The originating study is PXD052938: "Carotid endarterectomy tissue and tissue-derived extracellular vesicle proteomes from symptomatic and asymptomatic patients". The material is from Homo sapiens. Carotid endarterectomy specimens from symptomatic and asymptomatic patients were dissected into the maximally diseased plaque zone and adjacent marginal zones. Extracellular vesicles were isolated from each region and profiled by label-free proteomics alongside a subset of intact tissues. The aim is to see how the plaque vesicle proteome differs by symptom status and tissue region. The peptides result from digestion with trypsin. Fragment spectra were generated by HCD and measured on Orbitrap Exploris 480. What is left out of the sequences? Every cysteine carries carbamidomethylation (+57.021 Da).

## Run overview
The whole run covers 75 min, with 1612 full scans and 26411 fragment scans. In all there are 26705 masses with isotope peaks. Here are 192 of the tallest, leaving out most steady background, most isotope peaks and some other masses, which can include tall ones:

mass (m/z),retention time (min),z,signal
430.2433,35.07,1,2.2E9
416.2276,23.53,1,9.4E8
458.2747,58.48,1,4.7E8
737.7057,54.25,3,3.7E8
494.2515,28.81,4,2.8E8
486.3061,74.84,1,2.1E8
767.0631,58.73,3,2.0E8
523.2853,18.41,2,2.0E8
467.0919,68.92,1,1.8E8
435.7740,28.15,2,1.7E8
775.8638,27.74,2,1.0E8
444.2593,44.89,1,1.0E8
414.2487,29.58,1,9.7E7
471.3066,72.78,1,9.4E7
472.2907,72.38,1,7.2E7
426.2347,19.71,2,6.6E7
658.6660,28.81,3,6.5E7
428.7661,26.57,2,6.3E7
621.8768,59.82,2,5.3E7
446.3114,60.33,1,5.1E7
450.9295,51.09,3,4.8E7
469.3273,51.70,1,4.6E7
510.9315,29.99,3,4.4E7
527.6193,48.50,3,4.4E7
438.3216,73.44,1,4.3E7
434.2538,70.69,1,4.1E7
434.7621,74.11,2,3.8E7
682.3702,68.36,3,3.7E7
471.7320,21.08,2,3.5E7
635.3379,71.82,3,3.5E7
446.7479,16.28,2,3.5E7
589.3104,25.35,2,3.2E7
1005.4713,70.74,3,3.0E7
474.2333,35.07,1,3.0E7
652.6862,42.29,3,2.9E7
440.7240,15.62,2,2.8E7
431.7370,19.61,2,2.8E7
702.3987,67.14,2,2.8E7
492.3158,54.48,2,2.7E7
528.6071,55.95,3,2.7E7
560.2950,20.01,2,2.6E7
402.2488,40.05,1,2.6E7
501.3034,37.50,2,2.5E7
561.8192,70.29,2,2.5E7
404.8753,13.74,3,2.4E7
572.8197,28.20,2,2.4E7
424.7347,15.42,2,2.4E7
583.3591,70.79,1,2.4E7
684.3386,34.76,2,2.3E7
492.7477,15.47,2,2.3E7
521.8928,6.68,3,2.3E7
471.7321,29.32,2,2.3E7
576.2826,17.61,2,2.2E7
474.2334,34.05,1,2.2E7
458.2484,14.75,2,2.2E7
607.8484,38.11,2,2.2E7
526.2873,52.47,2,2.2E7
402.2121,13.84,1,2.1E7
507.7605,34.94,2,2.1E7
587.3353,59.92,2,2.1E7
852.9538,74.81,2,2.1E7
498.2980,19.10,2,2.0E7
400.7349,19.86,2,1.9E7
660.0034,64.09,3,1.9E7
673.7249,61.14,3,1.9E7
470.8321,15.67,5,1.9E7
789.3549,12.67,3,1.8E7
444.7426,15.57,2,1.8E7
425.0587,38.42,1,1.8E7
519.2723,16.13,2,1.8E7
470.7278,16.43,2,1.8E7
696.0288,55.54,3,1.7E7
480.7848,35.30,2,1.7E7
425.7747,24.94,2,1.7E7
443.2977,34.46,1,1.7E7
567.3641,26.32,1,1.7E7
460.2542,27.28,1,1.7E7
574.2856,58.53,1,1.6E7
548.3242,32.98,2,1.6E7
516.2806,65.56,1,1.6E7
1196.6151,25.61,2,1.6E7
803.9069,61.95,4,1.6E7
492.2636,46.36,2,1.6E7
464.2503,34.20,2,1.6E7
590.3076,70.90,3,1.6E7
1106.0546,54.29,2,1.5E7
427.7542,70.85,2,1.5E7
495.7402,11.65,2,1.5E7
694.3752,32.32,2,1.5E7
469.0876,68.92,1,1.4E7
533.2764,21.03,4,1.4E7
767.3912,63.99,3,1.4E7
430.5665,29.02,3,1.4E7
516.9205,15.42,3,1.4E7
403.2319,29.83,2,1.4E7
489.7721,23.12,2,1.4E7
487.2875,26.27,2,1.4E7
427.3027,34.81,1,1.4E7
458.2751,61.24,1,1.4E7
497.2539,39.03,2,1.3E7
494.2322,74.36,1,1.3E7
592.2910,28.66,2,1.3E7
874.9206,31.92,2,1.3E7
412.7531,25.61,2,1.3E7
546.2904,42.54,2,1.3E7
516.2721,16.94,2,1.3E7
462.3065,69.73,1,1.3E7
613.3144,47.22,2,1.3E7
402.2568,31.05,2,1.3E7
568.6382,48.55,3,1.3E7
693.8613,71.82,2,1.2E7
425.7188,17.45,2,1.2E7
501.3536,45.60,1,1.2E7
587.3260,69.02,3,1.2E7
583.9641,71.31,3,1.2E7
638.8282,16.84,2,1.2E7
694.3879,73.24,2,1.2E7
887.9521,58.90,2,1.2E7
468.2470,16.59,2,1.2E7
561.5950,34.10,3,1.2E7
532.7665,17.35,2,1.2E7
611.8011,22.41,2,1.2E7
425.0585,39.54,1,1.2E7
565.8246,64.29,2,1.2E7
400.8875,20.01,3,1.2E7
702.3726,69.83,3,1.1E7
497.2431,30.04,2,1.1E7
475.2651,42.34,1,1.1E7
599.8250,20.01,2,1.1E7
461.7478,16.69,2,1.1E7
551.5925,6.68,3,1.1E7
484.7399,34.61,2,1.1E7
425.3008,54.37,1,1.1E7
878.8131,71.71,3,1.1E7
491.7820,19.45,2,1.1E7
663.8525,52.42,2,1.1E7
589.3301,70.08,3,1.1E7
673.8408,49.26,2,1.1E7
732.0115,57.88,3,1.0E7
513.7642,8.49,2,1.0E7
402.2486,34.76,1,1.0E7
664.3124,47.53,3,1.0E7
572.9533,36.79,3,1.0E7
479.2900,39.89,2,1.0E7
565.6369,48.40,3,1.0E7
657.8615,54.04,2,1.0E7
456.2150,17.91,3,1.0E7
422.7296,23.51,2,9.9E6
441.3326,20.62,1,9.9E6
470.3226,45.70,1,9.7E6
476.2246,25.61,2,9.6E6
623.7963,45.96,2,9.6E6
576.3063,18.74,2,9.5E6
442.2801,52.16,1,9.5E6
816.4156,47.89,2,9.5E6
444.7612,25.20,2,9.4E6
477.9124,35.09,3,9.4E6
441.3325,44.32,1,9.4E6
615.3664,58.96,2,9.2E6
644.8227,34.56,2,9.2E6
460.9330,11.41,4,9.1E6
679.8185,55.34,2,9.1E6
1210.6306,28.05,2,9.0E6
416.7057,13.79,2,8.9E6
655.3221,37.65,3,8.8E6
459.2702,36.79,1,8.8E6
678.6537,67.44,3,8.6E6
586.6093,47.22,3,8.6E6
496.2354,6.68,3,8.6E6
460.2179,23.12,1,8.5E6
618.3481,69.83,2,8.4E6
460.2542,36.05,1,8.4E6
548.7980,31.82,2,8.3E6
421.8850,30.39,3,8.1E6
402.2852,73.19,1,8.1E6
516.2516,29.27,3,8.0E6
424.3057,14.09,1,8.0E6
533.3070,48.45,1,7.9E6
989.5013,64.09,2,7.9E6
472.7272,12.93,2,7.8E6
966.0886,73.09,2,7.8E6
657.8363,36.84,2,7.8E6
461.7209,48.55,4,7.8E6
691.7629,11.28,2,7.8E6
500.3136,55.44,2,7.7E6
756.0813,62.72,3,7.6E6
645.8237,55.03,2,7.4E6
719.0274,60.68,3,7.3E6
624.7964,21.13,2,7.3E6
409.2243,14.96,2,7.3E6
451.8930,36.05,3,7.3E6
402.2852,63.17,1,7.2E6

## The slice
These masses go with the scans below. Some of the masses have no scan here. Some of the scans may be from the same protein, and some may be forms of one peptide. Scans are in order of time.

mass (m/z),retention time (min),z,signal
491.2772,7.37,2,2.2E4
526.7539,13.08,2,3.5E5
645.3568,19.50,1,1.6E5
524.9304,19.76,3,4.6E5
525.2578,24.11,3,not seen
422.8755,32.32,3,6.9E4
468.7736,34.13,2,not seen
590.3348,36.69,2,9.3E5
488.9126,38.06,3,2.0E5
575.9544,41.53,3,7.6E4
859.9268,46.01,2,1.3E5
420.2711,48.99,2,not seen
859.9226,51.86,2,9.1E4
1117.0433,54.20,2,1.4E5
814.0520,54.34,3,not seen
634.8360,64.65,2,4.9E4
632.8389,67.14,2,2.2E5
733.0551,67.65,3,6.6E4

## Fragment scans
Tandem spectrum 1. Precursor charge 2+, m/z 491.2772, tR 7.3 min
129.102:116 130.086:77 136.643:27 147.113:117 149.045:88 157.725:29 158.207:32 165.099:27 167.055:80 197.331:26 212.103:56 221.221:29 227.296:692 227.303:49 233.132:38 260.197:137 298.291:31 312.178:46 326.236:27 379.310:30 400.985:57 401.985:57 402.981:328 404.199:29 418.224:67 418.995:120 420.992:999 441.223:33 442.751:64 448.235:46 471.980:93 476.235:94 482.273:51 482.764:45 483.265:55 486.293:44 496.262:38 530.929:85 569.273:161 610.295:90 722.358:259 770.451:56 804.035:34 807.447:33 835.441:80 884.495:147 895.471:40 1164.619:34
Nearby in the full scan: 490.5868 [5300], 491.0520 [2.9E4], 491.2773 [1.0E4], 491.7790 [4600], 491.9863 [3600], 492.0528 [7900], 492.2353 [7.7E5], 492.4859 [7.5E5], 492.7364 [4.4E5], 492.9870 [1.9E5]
Sequences that fit:
- PNQRPELK (confidence 0.98)
Source protein: Dystroglycan 1 (DAG1, Q14118)
Interpreted peaks:
147.113,y1
260.197,y2
486.293,y4
770.451,y6
884.495,y7
442.751,y7(2+)
212.103,b2
496.262,b4
722.358,b6
835.441,b7
418.224,b7(2+)
129.102,y1-18
130.086,y1-17
807.447,a7
482.273,precursor-18(2+)
482.764,precursor-17(2+)
483.265,precursor-17(2+) isotope

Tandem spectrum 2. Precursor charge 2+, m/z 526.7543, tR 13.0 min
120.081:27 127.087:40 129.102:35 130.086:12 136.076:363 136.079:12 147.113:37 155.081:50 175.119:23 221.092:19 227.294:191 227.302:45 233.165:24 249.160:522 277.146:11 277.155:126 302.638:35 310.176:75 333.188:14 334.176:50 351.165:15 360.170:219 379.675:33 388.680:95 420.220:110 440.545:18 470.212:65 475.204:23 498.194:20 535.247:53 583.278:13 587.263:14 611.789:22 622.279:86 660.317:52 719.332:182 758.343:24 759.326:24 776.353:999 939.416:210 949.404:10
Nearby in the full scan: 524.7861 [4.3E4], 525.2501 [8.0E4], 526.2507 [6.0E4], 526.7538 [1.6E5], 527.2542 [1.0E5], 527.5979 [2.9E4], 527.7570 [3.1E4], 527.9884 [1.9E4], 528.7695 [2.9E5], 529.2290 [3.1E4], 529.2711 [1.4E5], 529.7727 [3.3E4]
Sequences that fit:
- IYGPSDSASR (confidence 0.99)
Source protein: Plexin domain-containing protein 2 (PLXDC2, Q6UX71)
Interpreted peaks:
175.119,y1
333.188,y3
420.220,y4
535.247,y5
622.279,y6
719.332,y7
360.170,y7(2+)
776.353,y8
388.680,y8(2+)
939.416,y9
470.212,y9(2+)
277.155,b2
334.176,b3
302.638,y6-18(2+)
351.165,y7-18(2+)
758.343,y8-18
759.326,y8-17
379.675,y8-18(2+)
249.160,a2
127.087,GP-28 internal
155.081,GP internal
221.092,YG internal
136.076,imm. Y

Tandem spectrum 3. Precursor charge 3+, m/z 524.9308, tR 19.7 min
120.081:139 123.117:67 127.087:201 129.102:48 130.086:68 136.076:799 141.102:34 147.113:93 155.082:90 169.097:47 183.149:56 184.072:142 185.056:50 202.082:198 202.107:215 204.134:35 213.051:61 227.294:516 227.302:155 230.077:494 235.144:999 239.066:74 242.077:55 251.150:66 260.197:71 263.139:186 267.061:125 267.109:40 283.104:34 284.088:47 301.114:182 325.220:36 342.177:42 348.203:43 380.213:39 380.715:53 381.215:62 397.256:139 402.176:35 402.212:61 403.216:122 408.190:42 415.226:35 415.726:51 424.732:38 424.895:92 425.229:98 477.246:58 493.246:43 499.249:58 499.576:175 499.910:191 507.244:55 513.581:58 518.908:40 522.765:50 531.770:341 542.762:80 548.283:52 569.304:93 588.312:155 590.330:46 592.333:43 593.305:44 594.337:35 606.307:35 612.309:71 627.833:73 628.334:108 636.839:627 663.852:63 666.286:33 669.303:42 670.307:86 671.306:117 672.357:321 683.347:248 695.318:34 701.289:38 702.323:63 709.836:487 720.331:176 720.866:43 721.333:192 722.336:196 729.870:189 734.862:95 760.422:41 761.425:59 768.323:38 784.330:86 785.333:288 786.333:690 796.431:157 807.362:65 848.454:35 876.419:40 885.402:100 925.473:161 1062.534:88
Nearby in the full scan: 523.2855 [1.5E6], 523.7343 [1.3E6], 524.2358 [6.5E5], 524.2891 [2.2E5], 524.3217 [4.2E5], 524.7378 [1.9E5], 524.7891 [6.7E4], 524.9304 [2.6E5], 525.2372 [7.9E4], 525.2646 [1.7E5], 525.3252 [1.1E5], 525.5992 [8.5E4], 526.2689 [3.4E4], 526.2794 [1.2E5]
Sequences that fit:
- NDAPLHEINGDHLK (confidence 0.99)
Source protein: Glypican-4 (GPC4, O75487)
Interpreted peaks:
147.113,y1
260.197,y2
397.256,y3
569.304,y5
683.347,y6
342.177,y6(2+)
796.431,y7
925.473,y8
1062.534,y9
531.770,y9(2+)
588.312,y10(2+)
636.839,y11(2+)
424.895,y11(3+)
672.357,y12(2+)
729.870,y13(2+)
230.077,b2
301.114,b3
129.102,y1-18
130.086,y1-17
522.765,y9-18(2+)
627.833,y11-18(2+)
720.866,y13-18(2+)
213.051,b2-17
283.104,b3-18
284.088,b3-17
493.246,b5-18
202.082,a2
348.203,PLH internal
477.246,PLHE internal
590.330,PLHEI internal
425.229,y11(3+) isotope
628.334,y11-18(2+) isotope

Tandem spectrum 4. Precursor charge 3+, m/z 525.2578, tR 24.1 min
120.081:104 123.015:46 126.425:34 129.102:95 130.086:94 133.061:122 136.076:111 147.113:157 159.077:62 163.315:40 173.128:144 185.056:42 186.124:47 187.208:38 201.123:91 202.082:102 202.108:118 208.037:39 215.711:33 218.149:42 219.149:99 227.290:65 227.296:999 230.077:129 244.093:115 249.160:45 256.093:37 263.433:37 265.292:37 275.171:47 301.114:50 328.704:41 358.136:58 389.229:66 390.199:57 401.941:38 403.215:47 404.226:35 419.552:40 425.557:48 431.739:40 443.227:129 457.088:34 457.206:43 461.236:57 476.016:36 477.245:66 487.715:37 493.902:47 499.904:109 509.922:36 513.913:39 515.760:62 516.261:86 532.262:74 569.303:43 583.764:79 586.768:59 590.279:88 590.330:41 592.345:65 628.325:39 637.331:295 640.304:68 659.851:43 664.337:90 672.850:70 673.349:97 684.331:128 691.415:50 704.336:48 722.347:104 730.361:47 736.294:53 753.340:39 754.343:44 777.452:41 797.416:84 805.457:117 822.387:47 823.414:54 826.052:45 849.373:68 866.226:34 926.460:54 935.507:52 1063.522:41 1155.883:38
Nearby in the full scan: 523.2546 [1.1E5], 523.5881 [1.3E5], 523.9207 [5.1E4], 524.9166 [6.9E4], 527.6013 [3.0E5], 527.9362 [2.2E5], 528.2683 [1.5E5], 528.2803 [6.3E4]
Relative to scan 3, the neutral mass is about 0.98 Da heavier. Recurring here: that scan's b2, b3, y1 and y5. Shifted by that mass, divided by the ion's charge: scan 3's y6 to 684.331, y7 to 797.416, y8 to 926.460, y9 to 1063.522, y9(2+) to 532.262.
Sequences that fit:
- NDAPLHEIN[+0.9840]GDHLK (confidence 0.99)
Source protein: Glypican-4 (GPC4, O75487)
Interpreted peaks:
147.113,y1
569.303,y5
684.331,y6
797.416,y7
926.460,y8
1063.522,y9
532.262,y9(2+)
637.331,y11(2+)
672.850,y12(2+)
730.361,y13(2+)
230.077,b2
301.114,b3
129.102,y1-18
130.086,y1-17
628.325,y11-18(2+)
664.337,y12-17(2+)
202.082,a2
477.245,PLHE internal
590.330,PLHEI internal
673.349,y12(2+) isotope

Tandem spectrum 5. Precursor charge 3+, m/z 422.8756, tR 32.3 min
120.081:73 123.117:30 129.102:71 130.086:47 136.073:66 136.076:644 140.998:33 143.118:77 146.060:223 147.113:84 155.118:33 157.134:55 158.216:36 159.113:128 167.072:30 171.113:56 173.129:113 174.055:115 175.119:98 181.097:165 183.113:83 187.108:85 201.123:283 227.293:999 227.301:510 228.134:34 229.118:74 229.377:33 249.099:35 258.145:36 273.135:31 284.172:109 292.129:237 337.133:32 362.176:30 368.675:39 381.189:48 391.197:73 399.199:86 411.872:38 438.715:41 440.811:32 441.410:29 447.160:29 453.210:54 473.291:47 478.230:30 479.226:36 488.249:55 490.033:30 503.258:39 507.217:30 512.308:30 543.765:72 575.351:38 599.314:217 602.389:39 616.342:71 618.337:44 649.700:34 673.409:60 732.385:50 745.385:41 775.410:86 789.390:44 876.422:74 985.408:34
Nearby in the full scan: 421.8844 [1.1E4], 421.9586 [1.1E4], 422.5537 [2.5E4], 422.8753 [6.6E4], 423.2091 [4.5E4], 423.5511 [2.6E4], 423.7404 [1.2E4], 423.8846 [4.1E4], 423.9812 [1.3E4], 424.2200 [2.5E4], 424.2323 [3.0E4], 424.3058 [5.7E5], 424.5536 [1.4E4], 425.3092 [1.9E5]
Sequences that fit:
- YQVSW[+3.9949]SLDHK (confidence 0.90)
Source protein: Translocon-associated protein subunit delta (SSR4, P51571)
Interpreted peaks:
147.113,y1
284.172,y2
399.199,y3
599.314,y5
789.390,y6
876.422,y7
438.715,y7(2+)
488.249,y8(2+)
292.129,b2
391.197,b3
478.230,b4
129.102,y1-18
130.086,y1-17
381.189,y3-18
543.765,y9-17(2+)
453.210,SLDH internal
136.076,imm. Y

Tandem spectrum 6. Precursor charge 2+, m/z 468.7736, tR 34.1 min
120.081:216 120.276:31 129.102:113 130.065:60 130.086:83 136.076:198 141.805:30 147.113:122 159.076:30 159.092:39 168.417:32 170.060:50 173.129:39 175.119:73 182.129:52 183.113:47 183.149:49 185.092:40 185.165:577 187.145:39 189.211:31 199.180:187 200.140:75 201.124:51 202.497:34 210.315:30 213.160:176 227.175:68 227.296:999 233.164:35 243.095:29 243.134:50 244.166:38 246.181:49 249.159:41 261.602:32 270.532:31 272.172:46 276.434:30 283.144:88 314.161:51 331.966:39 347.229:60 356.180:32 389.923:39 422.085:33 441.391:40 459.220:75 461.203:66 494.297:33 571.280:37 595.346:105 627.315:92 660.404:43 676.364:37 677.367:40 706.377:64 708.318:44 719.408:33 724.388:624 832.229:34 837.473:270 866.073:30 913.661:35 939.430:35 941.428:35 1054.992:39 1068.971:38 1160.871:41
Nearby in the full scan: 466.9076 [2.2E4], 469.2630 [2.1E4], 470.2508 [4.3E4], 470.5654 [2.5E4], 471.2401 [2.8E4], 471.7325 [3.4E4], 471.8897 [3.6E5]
Sequences that fit:
- VLETFTVK (confidence 0.99)
Source protein: CD9 antigen (CD9, P21926)
Interpreted peaks:
147.113,y1
246.181,y2
347.229,y3
494.297,y4
595.346,y5
724.388,y6
837.473,y7
213.160,b2
129.102,y1-18
130.086,y1-17
706.377,y6-18
185.165,a2
120.081,imm. F

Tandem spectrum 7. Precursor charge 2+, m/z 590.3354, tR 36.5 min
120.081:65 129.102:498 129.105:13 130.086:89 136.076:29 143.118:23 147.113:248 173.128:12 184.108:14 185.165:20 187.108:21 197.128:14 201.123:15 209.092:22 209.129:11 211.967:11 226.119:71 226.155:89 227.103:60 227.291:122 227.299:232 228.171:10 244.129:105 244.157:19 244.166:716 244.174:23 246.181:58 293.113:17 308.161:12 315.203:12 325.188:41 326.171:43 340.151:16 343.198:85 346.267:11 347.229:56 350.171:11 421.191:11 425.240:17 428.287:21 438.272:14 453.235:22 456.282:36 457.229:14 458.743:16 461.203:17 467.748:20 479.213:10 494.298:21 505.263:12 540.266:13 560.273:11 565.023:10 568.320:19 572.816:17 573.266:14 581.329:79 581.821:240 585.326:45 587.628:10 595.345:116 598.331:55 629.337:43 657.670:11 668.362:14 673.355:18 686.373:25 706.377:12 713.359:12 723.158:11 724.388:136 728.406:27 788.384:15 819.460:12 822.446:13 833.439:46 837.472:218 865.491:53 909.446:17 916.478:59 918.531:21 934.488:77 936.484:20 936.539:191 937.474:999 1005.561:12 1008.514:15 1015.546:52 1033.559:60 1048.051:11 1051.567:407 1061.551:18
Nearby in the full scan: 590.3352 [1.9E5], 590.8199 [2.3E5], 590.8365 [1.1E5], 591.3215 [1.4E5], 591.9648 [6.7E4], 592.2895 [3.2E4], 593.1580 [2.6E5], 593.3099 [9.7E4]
Relative to scan 6, this peptide measures about 243.12 Da heavier. Recurring here: scan 6's y1, y2, y3, y4, y5, y6 and y7. Moved by the same mass: scan 6's b2 to 456.282 (b4 here).
Sequences that fit:
- KDVLETFTVK (confidence 0.99)
Source protein: CD9 antigen (CD9, P21926)
Interpreted peaks:
147.113,y1
246.181,y2
347.229,y3
494.298,y4
595.345,y5
724.388,y6
837.472,y7
936.539,y8
1051.567,y9
244.129,b2
343.198,b3
456.282,b4
585.326,b5
686.373,b6
833.439,b7
934.488,b8
467.748,b8(2+)
1033.559,b9
129.102,y1-18
130.086,y1-17
228.171,y2-18
706.377,y6-18
819.460,y7-18
918.531,y8-18
226.119,b2-18
227.103,b2-17
325.188,b3-18
326.171,b3-17
438.272,b4-18
668.362,b6-18
916.478,b8-18
458.743,b8-18(2+)
1015.546,b9-18
315.203,a3
428.287,a4
1005.561,a9
581.329,precursor-18(2+)
581.821,precursor-17(2+)
173.128,TV-28 internal
201.123,TV internal
350.171,TFT internal
457.229,DVLE internal
479.213,ETFT internal
120.081,imm. F

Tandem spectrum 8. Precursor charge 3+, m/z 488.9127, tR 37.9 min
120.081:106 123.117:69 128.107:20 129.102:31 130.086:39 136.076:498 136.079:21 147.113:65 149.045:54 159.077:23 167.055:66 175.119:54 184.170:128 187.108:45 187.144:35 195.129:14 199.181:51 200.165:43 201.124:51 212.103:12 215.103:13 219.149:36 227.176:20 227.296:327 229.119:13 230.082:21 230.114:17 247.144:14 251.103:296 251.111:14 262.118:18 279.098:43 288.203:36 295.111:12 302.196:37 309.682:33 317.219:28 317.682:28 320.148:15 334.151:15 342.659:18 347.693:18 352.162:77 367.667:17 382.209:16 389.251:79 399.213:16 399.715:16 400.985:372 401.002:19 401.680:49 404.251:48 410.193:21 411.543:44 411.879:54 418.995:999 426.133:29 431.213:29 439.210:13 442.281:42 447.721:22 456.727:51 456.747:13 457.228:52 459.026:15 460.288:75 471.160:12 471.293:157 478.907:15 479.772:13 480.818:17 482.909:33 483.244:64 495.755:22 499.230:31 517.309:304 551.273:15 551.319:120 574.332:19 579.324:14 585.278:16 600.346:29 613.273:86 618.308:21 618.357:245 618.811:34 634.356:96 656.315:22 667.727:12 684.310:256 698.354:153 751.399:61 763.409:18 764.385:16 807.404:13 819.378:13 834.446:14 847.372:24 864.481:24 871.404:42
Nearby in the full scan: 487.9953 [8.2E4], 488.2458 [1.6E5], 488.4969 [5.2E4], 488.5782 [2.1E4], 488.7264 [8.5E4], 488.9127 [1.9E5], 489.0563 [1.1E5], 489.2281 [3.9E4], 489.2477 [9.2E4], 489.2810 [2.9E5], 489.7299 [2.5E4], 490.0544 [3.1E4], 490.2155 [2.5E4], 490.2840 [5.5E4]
Sequences that fit:
- DVHFNAYTGATIR (confidence 0.99)
Source protein: Ecto-ADP-ribosyltransferase 4 (ART4, Q93070)
Interpreted peaks:
175.119,y1
288.203,y2
389.251,y3
195.129,y3(2+)
460.288,y4
517.309,y5
618.357,y6
309.682,y6(2+)
215.103,b2
352.162,b3
499.230,b4
613.273,b5
684.310,b6
342.659,b6(2+)
847.372,b7
442.281,y4-18
600.346,y6-18
763.409,y7-18
382.209,y7-18(2+)
834.446,y8-18
334.151,b3-18
187.108,a2
585.278,a5
656.315,a6
819.378,a7
482.909,precursor-18(3+)
212.103,TGA-18 internal
230.114,TGA internal
120.081,imm. F
136.076,imm. Y
Likely co-fragmented peptide: DYM[+15.9949]FSGLK/2 at m/z 488.73, with y1 147.113, b2 279.098, y3 317.219, y4 404.251, b3 426.133, y5 551.319, y6 698.354

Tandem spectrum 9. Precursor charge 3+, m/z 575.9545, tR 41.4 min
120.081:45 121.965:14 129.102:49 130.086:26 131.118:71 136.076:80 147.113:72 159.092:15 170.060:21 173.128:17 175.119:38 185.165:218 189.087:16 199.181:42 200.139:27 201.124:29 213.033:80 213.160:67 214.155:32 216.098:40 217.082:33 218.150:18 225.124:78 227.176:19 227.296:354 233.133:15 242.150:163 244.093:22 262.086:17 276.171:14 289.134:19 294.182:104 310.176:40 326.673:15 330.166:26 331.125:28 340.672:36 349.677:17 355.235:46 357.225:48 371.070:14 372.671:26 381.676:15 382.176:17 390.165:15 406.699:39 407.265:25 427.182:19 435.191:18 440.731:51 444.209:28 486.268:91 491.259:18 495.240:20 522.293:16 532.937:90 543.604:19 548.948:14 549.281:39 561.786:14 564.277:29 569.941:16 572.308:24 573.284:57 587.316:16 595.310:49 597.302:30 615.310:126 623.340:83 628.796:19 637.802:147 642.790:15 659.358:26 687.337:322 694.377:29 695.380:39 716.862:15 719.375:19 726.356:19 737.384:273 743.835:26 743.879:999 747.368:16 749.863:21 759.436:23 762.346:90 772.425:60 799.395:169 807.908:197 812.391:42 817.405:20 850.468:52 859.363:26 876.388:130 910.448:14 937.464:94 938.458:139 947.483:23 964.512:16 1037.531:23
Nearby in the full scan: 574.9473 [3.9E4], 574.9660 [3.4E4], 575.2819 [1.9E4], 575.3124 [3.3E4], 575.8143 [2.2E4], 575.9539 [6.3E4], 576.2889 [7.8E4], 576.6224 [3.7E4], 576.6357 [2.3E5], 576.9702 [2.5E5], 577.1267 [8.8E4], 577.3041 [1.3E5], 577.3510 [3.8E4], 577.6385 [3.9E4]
Sequences that fit:
- RSLEEM[+15.9949]NINTDIFK (confidence 0.99)
Source protein: Isoform 4 of Inhibitor of nuclear factor kappa-B kinase-interacting protein (IKBIP, Q70UQ0-4)
Interpreted peaks:
147.113,y1
294.182,y2
407.265,y3
522.293,y4
623.340,y5
737.384,y6
850.468,y7
964.512,y8
357.225,b3
486.268,b4
615.310,b5
762.346,b6
381.676,b6(2+)
876.388,b7
495.240,b8(2+)
129.102,y1-18
130.086,y1-17
276.171,y2-18
719.375,y6-18
947.483,y8-17
597.302,b5-18
372.671,b6-18(2+)
812.391,b7-64
859.363,b7-17
587.316,a5
330.166,SLE internal
331.125,NTD internal
444.209,INTD internal
120.081,imm. F

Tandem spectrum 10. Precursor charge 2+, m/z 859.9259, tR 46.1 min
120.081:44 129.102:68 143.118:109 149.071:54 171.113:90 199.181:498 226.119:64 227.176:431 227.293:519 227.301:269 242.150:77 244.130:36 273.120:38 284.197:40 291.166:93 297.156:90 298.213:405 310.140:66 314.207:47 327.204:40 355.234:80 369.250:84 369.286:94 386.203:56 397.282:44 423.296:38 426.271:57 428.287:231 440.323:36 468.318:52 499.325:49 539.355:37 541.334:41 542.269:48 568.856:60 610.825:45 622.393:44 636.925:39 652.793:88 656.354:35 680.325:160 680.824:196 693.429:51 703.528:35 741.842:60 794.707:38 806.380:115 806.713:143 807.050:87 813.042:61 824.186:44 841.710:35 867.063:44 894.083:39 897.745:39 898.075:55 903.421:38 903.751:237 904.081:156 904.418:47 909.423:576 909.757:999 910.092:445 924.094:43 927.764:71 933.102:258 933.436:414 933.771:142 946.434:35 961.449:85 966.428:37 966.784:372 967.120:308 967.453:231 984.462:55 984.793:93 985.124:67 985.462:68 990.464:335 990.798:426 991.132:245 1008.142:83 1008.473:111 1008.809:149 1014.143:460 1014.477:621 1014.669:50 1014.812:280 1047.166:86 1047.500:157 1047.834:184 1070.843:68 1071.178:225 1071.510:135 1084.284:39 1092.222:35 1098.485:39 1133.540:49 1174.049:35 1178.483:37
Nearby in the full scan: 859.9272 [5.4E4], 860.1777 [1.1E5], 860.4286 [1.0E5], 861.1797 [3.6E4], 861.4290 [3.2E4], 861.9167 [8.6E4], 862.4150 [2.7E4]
Sequences that fit: no confident match

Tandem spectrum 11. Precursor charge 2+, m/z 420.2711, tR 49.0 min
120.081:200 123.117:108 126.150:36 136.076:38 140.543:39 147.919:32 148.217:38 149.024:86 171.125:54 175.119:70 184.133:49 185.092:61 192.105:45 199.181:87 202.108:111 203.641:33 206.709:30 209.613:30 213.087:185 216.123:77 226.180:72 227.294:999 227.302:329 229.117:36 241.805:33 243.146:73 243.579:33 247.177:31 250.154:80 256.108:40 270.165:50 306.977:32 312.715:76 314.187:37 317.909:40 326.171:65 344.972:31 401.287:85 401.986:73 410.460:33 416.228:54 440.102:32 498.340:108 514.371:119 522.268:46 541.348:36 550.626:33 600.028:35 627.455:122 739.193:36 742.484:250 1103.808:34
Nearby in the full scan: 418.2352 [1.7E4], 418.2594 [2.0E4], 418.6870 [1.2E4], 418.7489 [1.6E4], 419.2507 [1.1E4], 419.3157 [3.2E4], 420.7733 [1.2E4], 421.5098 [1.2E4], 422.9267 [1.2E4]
Sequences that fit:
- PDILILR (confidence 0.95)
Source protein: Glypican-4 (GPC4, O75487) (or a close relative)
Interpreted peaks:
175.119,y1
401.287,y3
514.371,y4
627.455,y5
742.484,y6
213.087,b2
326.171,b3
185.092,a2

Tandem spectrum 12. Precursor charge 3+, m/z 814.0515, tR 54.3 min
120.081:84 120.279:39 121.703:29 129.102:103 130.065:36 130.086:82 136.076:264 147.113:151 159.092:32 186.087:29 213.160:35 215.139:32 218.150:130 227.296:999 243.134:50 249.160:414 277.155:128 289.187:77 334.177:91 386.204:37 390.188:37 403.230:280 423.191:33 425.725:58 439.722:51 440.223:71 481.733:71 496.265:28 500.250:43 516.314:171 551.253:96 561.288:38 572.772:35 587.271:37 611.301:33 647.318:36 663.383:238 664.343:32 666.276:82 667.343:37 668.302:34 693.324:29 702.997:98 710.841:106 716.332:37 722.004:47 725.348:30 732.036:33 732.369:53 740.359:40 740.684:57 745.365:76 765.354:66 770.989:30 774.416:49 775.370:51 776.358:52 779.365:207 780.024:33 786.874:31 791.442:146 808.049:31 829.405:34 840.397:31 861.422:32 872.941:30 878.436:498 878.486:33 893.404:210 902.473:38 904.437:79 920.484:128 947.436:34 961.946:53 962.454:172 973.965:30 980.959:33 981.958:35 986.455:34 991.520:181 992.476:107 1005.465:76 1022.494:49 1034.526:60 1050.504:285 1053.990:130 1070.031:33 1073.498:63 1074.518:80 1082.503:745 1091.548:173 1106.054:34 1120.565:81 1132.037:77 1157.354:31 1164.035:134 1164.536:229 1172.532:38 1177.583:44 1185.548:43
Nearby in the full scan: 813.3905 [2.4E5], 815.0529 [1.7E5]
Compared with scan 2, the neutral mass is about 1387.64 Da heavier. Recurring here: that scan's b2 and b3. Moved by the same mass, divided by the ion's charge: that scan's y7(2+) to 1053.990 (y18(2+) here), y8(2+) to 1082.503 (y19(2+) here), y9(2+) to 1164.035 (y20(2+) here).
Sequences that fit:
- IYGPSDSASRDLWVNIDQM[+15.9949]EK (confidence 0.99)
Source protein: Plexin domain-containing protein 2 (PLXDC2, Q6UX71)
Interpreted peaks:
147.113,y1
423.191,y3
551.253,y4
666.276,y5
779.365,y6
390.188,y6(2+)
893.404,y7
992.476,y8
904.437,y15(2+)
961.946,y16(2+)
1005.465,y17(2+)
1053.990,y18(2+)
702.997,y18(3+)
1082.503,y19(2+)
722.004,y19(3+)
1164.035,y20(2+)
776.358,y20(3+)
277.155,b2
334.177,b3
129.102,y1-18
130.086,y1-17
829.405,y7-64
1050.504,y19-64(2+)
1073.498,y19-18(2+)
1132.037,y20-64(2+)
500.250,b5-18
716.332,b13-17(2+)
249.160,a2
808.049,precursor-18(3+)
136.076,imm. Y
159.092,imm. W
1164.536,y20(2+) isotope

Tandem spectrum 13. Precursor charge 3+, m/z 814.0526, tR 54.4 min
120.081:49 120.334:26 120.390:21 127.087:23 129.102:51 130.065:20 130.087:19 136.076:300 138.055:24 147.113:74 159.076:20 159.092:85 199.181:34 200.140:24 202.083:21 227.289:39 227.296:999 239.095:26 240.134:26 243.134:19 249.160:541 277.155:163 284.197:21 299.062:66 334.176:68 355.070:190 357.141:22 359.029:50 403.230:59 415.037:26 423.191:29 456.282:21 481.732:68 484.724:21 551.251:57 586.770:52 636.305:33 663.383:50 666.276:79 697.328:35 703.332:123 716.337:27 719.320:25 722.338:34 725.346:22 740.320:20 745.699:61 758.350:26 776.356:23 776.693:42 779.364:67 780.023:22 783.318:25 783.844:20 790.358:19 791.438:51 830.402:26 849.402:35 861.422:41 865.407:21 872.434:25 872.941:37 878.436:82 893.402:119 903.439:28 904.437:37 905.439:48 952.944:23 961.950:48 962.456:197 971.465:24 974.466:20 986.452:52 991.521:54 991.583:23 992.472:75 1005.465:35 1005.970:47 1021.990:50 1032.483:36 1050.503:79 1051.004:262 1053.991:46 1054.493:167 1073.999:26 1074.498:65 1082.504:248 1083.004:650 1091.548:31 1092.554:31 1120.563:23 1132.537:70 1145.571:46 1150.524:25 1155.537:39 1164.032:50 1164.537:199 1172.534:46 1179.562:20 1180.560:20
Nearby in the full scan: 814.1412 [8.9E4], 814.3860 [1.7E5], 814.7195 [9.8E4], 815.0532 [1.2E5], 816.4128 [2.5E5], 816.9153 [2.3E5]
The same precursor as scan 12 and at about the same time. Shared peaks include scan 12's y8, y15(2+), y16(2+), y17(2+), y18(2+), y19(2+), y20(2+) and y20(3+).
Sequences that fit:
- IYGPSDSASRDLWVNIDQM[+15.9949]EK (confidence 0.99)
Source protein: Plexin domain-containing protein 2 (PLXDC2, Q6UX71)
Interpreted peaks:
147.113,y1
423.191,y3
551.251,y4
666.276,y5
779.364,y6
893.402,y7
992.472,y8
904.437,y15(2+)
961.950,y16(2+)
1005.465,y17(2+)
1053.991,y18(2+)
1082.504,y19(2+)
1164.032,y20(2+)
776.356,y20(3+)
277.155,b2
334.176,b3
1083.004,b19(2+)
129.102,y1-18
130.087,y1-17
974.466,y8-18
872.434,y15-64(2+)
952.944,y16-18(2+)
1021.990,y18-64(2+)
1050.503,y19-64(2+)
716.337,b13-17(2+)
1073.999,b19-18(2+)
1074.498,b19-17(2+)
249.160,a2
357.141,GPSD internal
136.076,imm. Y
159.092,imm. W
776.693,y20(3+) isotope
872.941,y15-64(2+) isotope
1005.970,y17(2+) isotope

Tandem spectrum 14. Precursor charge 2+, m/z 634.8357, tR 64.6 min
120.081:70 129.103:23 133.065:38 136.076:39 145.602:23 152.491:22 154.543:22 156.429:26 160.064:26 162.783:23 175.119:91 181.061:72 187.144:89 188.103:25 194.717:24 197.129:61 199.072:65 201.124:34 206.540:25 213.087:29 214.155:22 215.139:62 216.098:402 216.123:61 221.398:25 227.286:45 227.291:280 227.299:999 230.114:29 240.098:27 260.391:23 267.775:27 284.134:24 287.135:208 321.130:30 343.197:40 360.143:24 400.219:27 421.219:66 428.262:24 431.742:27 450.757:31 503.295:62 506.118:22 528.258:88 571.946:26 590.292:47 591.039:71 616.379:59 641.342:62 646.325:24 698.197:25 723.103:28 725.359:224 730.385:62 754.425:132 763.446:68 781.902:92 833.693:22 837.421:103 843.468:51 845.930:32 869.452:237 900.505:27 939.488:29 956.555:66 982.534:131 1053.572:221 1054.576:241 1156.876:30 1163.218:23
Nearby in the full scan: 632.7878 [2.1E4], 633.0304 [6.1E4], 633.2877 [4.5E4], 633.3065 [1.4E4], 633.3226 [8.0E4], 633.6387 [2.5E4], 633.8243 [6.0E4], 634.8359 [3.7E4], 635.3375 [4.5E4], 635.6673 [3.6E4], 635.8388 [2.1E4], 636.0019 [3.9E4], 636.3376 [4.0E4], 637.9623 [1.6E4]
Sequences that fit:
- SQAIDLLYW[+3.9949]R (confidence 0.90)
Source protein: Isoform RTN1-C of Reticulon-1 (RTN1, Q16799-3)
Interpreted peaks:
175.119,y1
528.258,y3
641.342,y4
754.425,y5
869.452,y6
982.534,y7
1053.572,y8
216.098,b2
287.135,b3
400.219,b4
199.072,b2-17
188.103,a2
136.076,imm. Y
1054.576,y8 isotope

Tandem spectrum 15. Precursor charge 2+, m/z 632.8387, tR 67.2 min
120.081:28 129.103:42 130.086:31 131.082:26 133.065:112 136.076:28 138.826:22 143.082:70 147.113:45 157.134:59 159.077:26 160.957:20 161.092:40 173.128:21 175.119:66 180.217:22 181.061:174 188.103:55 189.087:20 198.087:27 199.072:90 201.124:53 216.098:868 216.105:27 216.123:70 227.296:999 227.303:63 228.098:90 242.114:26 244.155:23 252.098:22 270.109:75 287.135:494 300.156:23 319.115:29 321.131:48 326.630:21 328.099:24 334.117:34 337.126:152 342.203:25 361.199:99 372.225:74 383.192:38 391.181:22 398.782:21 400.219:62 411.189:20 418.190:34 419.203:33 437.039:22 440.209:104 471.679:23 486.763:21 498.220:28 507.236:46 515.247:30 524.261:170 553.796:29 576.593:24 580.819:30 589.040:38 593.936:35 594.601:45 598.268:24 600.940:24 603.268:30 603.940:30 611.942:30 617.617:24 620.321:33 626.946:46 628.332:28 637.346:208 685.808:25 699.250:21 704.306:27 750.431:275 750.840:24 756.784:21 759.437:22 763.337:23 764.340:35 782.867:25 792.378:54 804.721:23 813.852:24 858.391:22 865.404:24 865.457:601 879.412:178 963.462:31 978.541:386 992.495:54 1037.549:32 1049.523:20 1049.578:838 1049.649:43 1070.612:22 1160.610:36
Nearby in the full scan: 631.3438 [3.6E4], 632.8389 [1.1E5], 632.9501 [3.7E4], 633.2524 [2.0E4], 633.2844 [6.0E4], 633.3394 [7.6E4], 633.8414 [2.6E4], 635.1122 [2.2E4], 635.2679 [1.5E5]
Compared with scan 14, the neutral mass is about 3.99 Da lighter. The peaks in common include that scan's b2, b3, b4 and y1. Shifted by that mass: scan 14's y3 to 524.261, y4 to 637.346, y5 to 750.431, y6 to 865.457, y7 to 978.541.
Sequences that fit:
- SQAIDLLYWR (confidence 0.99)
Source protein: Isoform RTN1-C of Reticulon-1 (RTN1, Q16799-3)
Interpreted peaks:
175.119,y1
361.199,y2
524.261,y3
637.346,y4
750.431,y5
865.457,y6
978.541,y7
1049.578,y8
216.098,b2
287.135,b3
400.219,b4
515.247,b5
628.332,b6
507.236,y3-17
620.321,y4-17
1160.610,y9-17
198.087,b2-18
199.072,b2-17
270.109,b3-17
383.192,b4-17
498.220,b5-17
188.103,a2
372.225,a4
300.156,AID internal
342.203,IDL internal
136.076,imm. Y

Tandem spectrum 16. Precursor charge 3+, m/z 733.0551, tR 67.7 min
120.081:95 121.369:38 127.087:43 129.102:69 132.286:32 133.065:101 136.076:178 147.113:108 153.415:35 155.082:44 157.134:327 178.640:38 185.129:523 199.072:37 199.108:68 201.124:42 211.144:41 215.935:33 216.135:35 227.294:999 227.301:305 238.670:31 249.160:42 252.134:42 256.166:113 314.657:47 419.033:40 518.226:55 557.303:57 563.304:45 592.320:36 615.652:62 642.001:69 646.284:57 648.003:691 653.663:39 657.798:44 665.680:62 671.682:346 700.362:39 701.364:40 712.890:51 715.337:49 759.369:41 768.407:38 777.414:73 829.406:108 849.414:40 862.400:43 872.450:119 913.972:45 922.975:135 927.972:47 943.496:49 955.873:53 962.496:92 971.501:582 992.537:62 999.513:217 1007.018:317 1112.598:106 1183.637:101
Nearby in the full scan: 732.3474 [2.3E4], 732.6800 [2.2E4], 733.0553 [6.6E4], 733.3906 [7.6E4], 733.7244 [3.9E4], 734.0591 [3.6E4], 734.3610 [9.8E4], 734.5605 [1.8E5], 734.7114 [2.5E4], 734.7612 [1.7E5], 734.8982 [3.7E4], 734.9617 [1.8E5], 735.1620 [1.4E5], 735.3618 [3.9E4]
Sequences that fit:
- ALAPTW[+3.9949]EQLALGLEHSETVK (confidence 0.90)
Source protein: Thioredoxin domain-containing protein 5 (TXNDC5, Q8NBS9)
Interpreted peaks:
147.113,y1
563.304,y5
700.362,y6
829.406,y7
999.513,y9
1112.598,y10
1183.637,y11
592.320,y11(2+)
712.890,y13(2+)
777.414,y14(2+)
872.450,y15(2+)
922.975,y16(2+)
971.501,y17(2+)
648.003,y17(3+)
1007.018,y18(2+)
671.682,y18(3+)
185.129,b2
256.166,b3
129.102,y1-18
768.407,y14-18(2+)
913.972,y16-18(2+)
962.496,y17-18(2+)
157.134,a2
199.108,PT internal
201.124,TV internal
518.226,PTW[+3.9949]E internal
646.284,PTW[+3.9949]EQ internal
759.369,PTW[+3.9949]EQL internal

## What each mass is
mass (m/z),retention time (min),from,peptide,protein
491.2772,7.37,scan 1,PNQRPELK,DAG1
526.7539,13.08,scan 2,IYGPSDSASR,PLXDC2
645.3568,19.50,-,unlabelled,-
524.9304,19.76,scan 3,NDAPLHEINGDHLK,GPC4
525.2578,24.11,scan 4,NDAPLHEIN[+0.9840]GDHLK,GPC4
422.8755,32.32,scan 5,YQVSW[+3.9949]SLDHK,SSR4
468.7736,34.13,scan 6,VLETFTVK,CD9
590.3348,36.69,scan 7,KDVLETFTVK,CD9
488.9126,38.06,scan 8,DVHFNAYTGATIR,ART4
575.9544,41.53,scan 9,RSLEEM[+15.9949]NINTDIFK,IKBIP
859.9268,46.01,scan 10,unlabelled,-
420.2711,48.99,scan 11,PDILILR,GPC4 (or a close relative)
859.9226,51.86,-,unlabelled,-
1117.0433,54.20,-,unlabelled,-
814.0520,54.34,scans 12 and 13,IYGPSDSASRDLWVNIDQM[+15.9949]EK,PLXDC2
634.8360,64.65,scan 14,SQAIDLLYW[+3.9949]R,RTN1
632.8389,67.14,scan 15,SQAIDLLYWR,RTN1
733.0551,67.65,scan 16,ALAPTW[+3.9949]EQLALGLEHSETVK,TXNDC5

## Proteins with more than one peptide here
- Scans 2, 12 and 13: 2 peptides of Plexin domain-containing protein 2 (PLXDC2, Q6UX71). These scans cover residues 120-140 of its 529 residues.
- Scans 3, 4 and 11: 2 peptides of Glypican-4 (GPC4, O75487). These scans cover residues 45-58 and 457-463 of its 556 residues. 1 of the peptides could also come from a close relative.
- Scans 6 and 7: 2 peptides of CD9 antigen (CD9, P21926). These scans cover residues 170-179 of its 228 residues.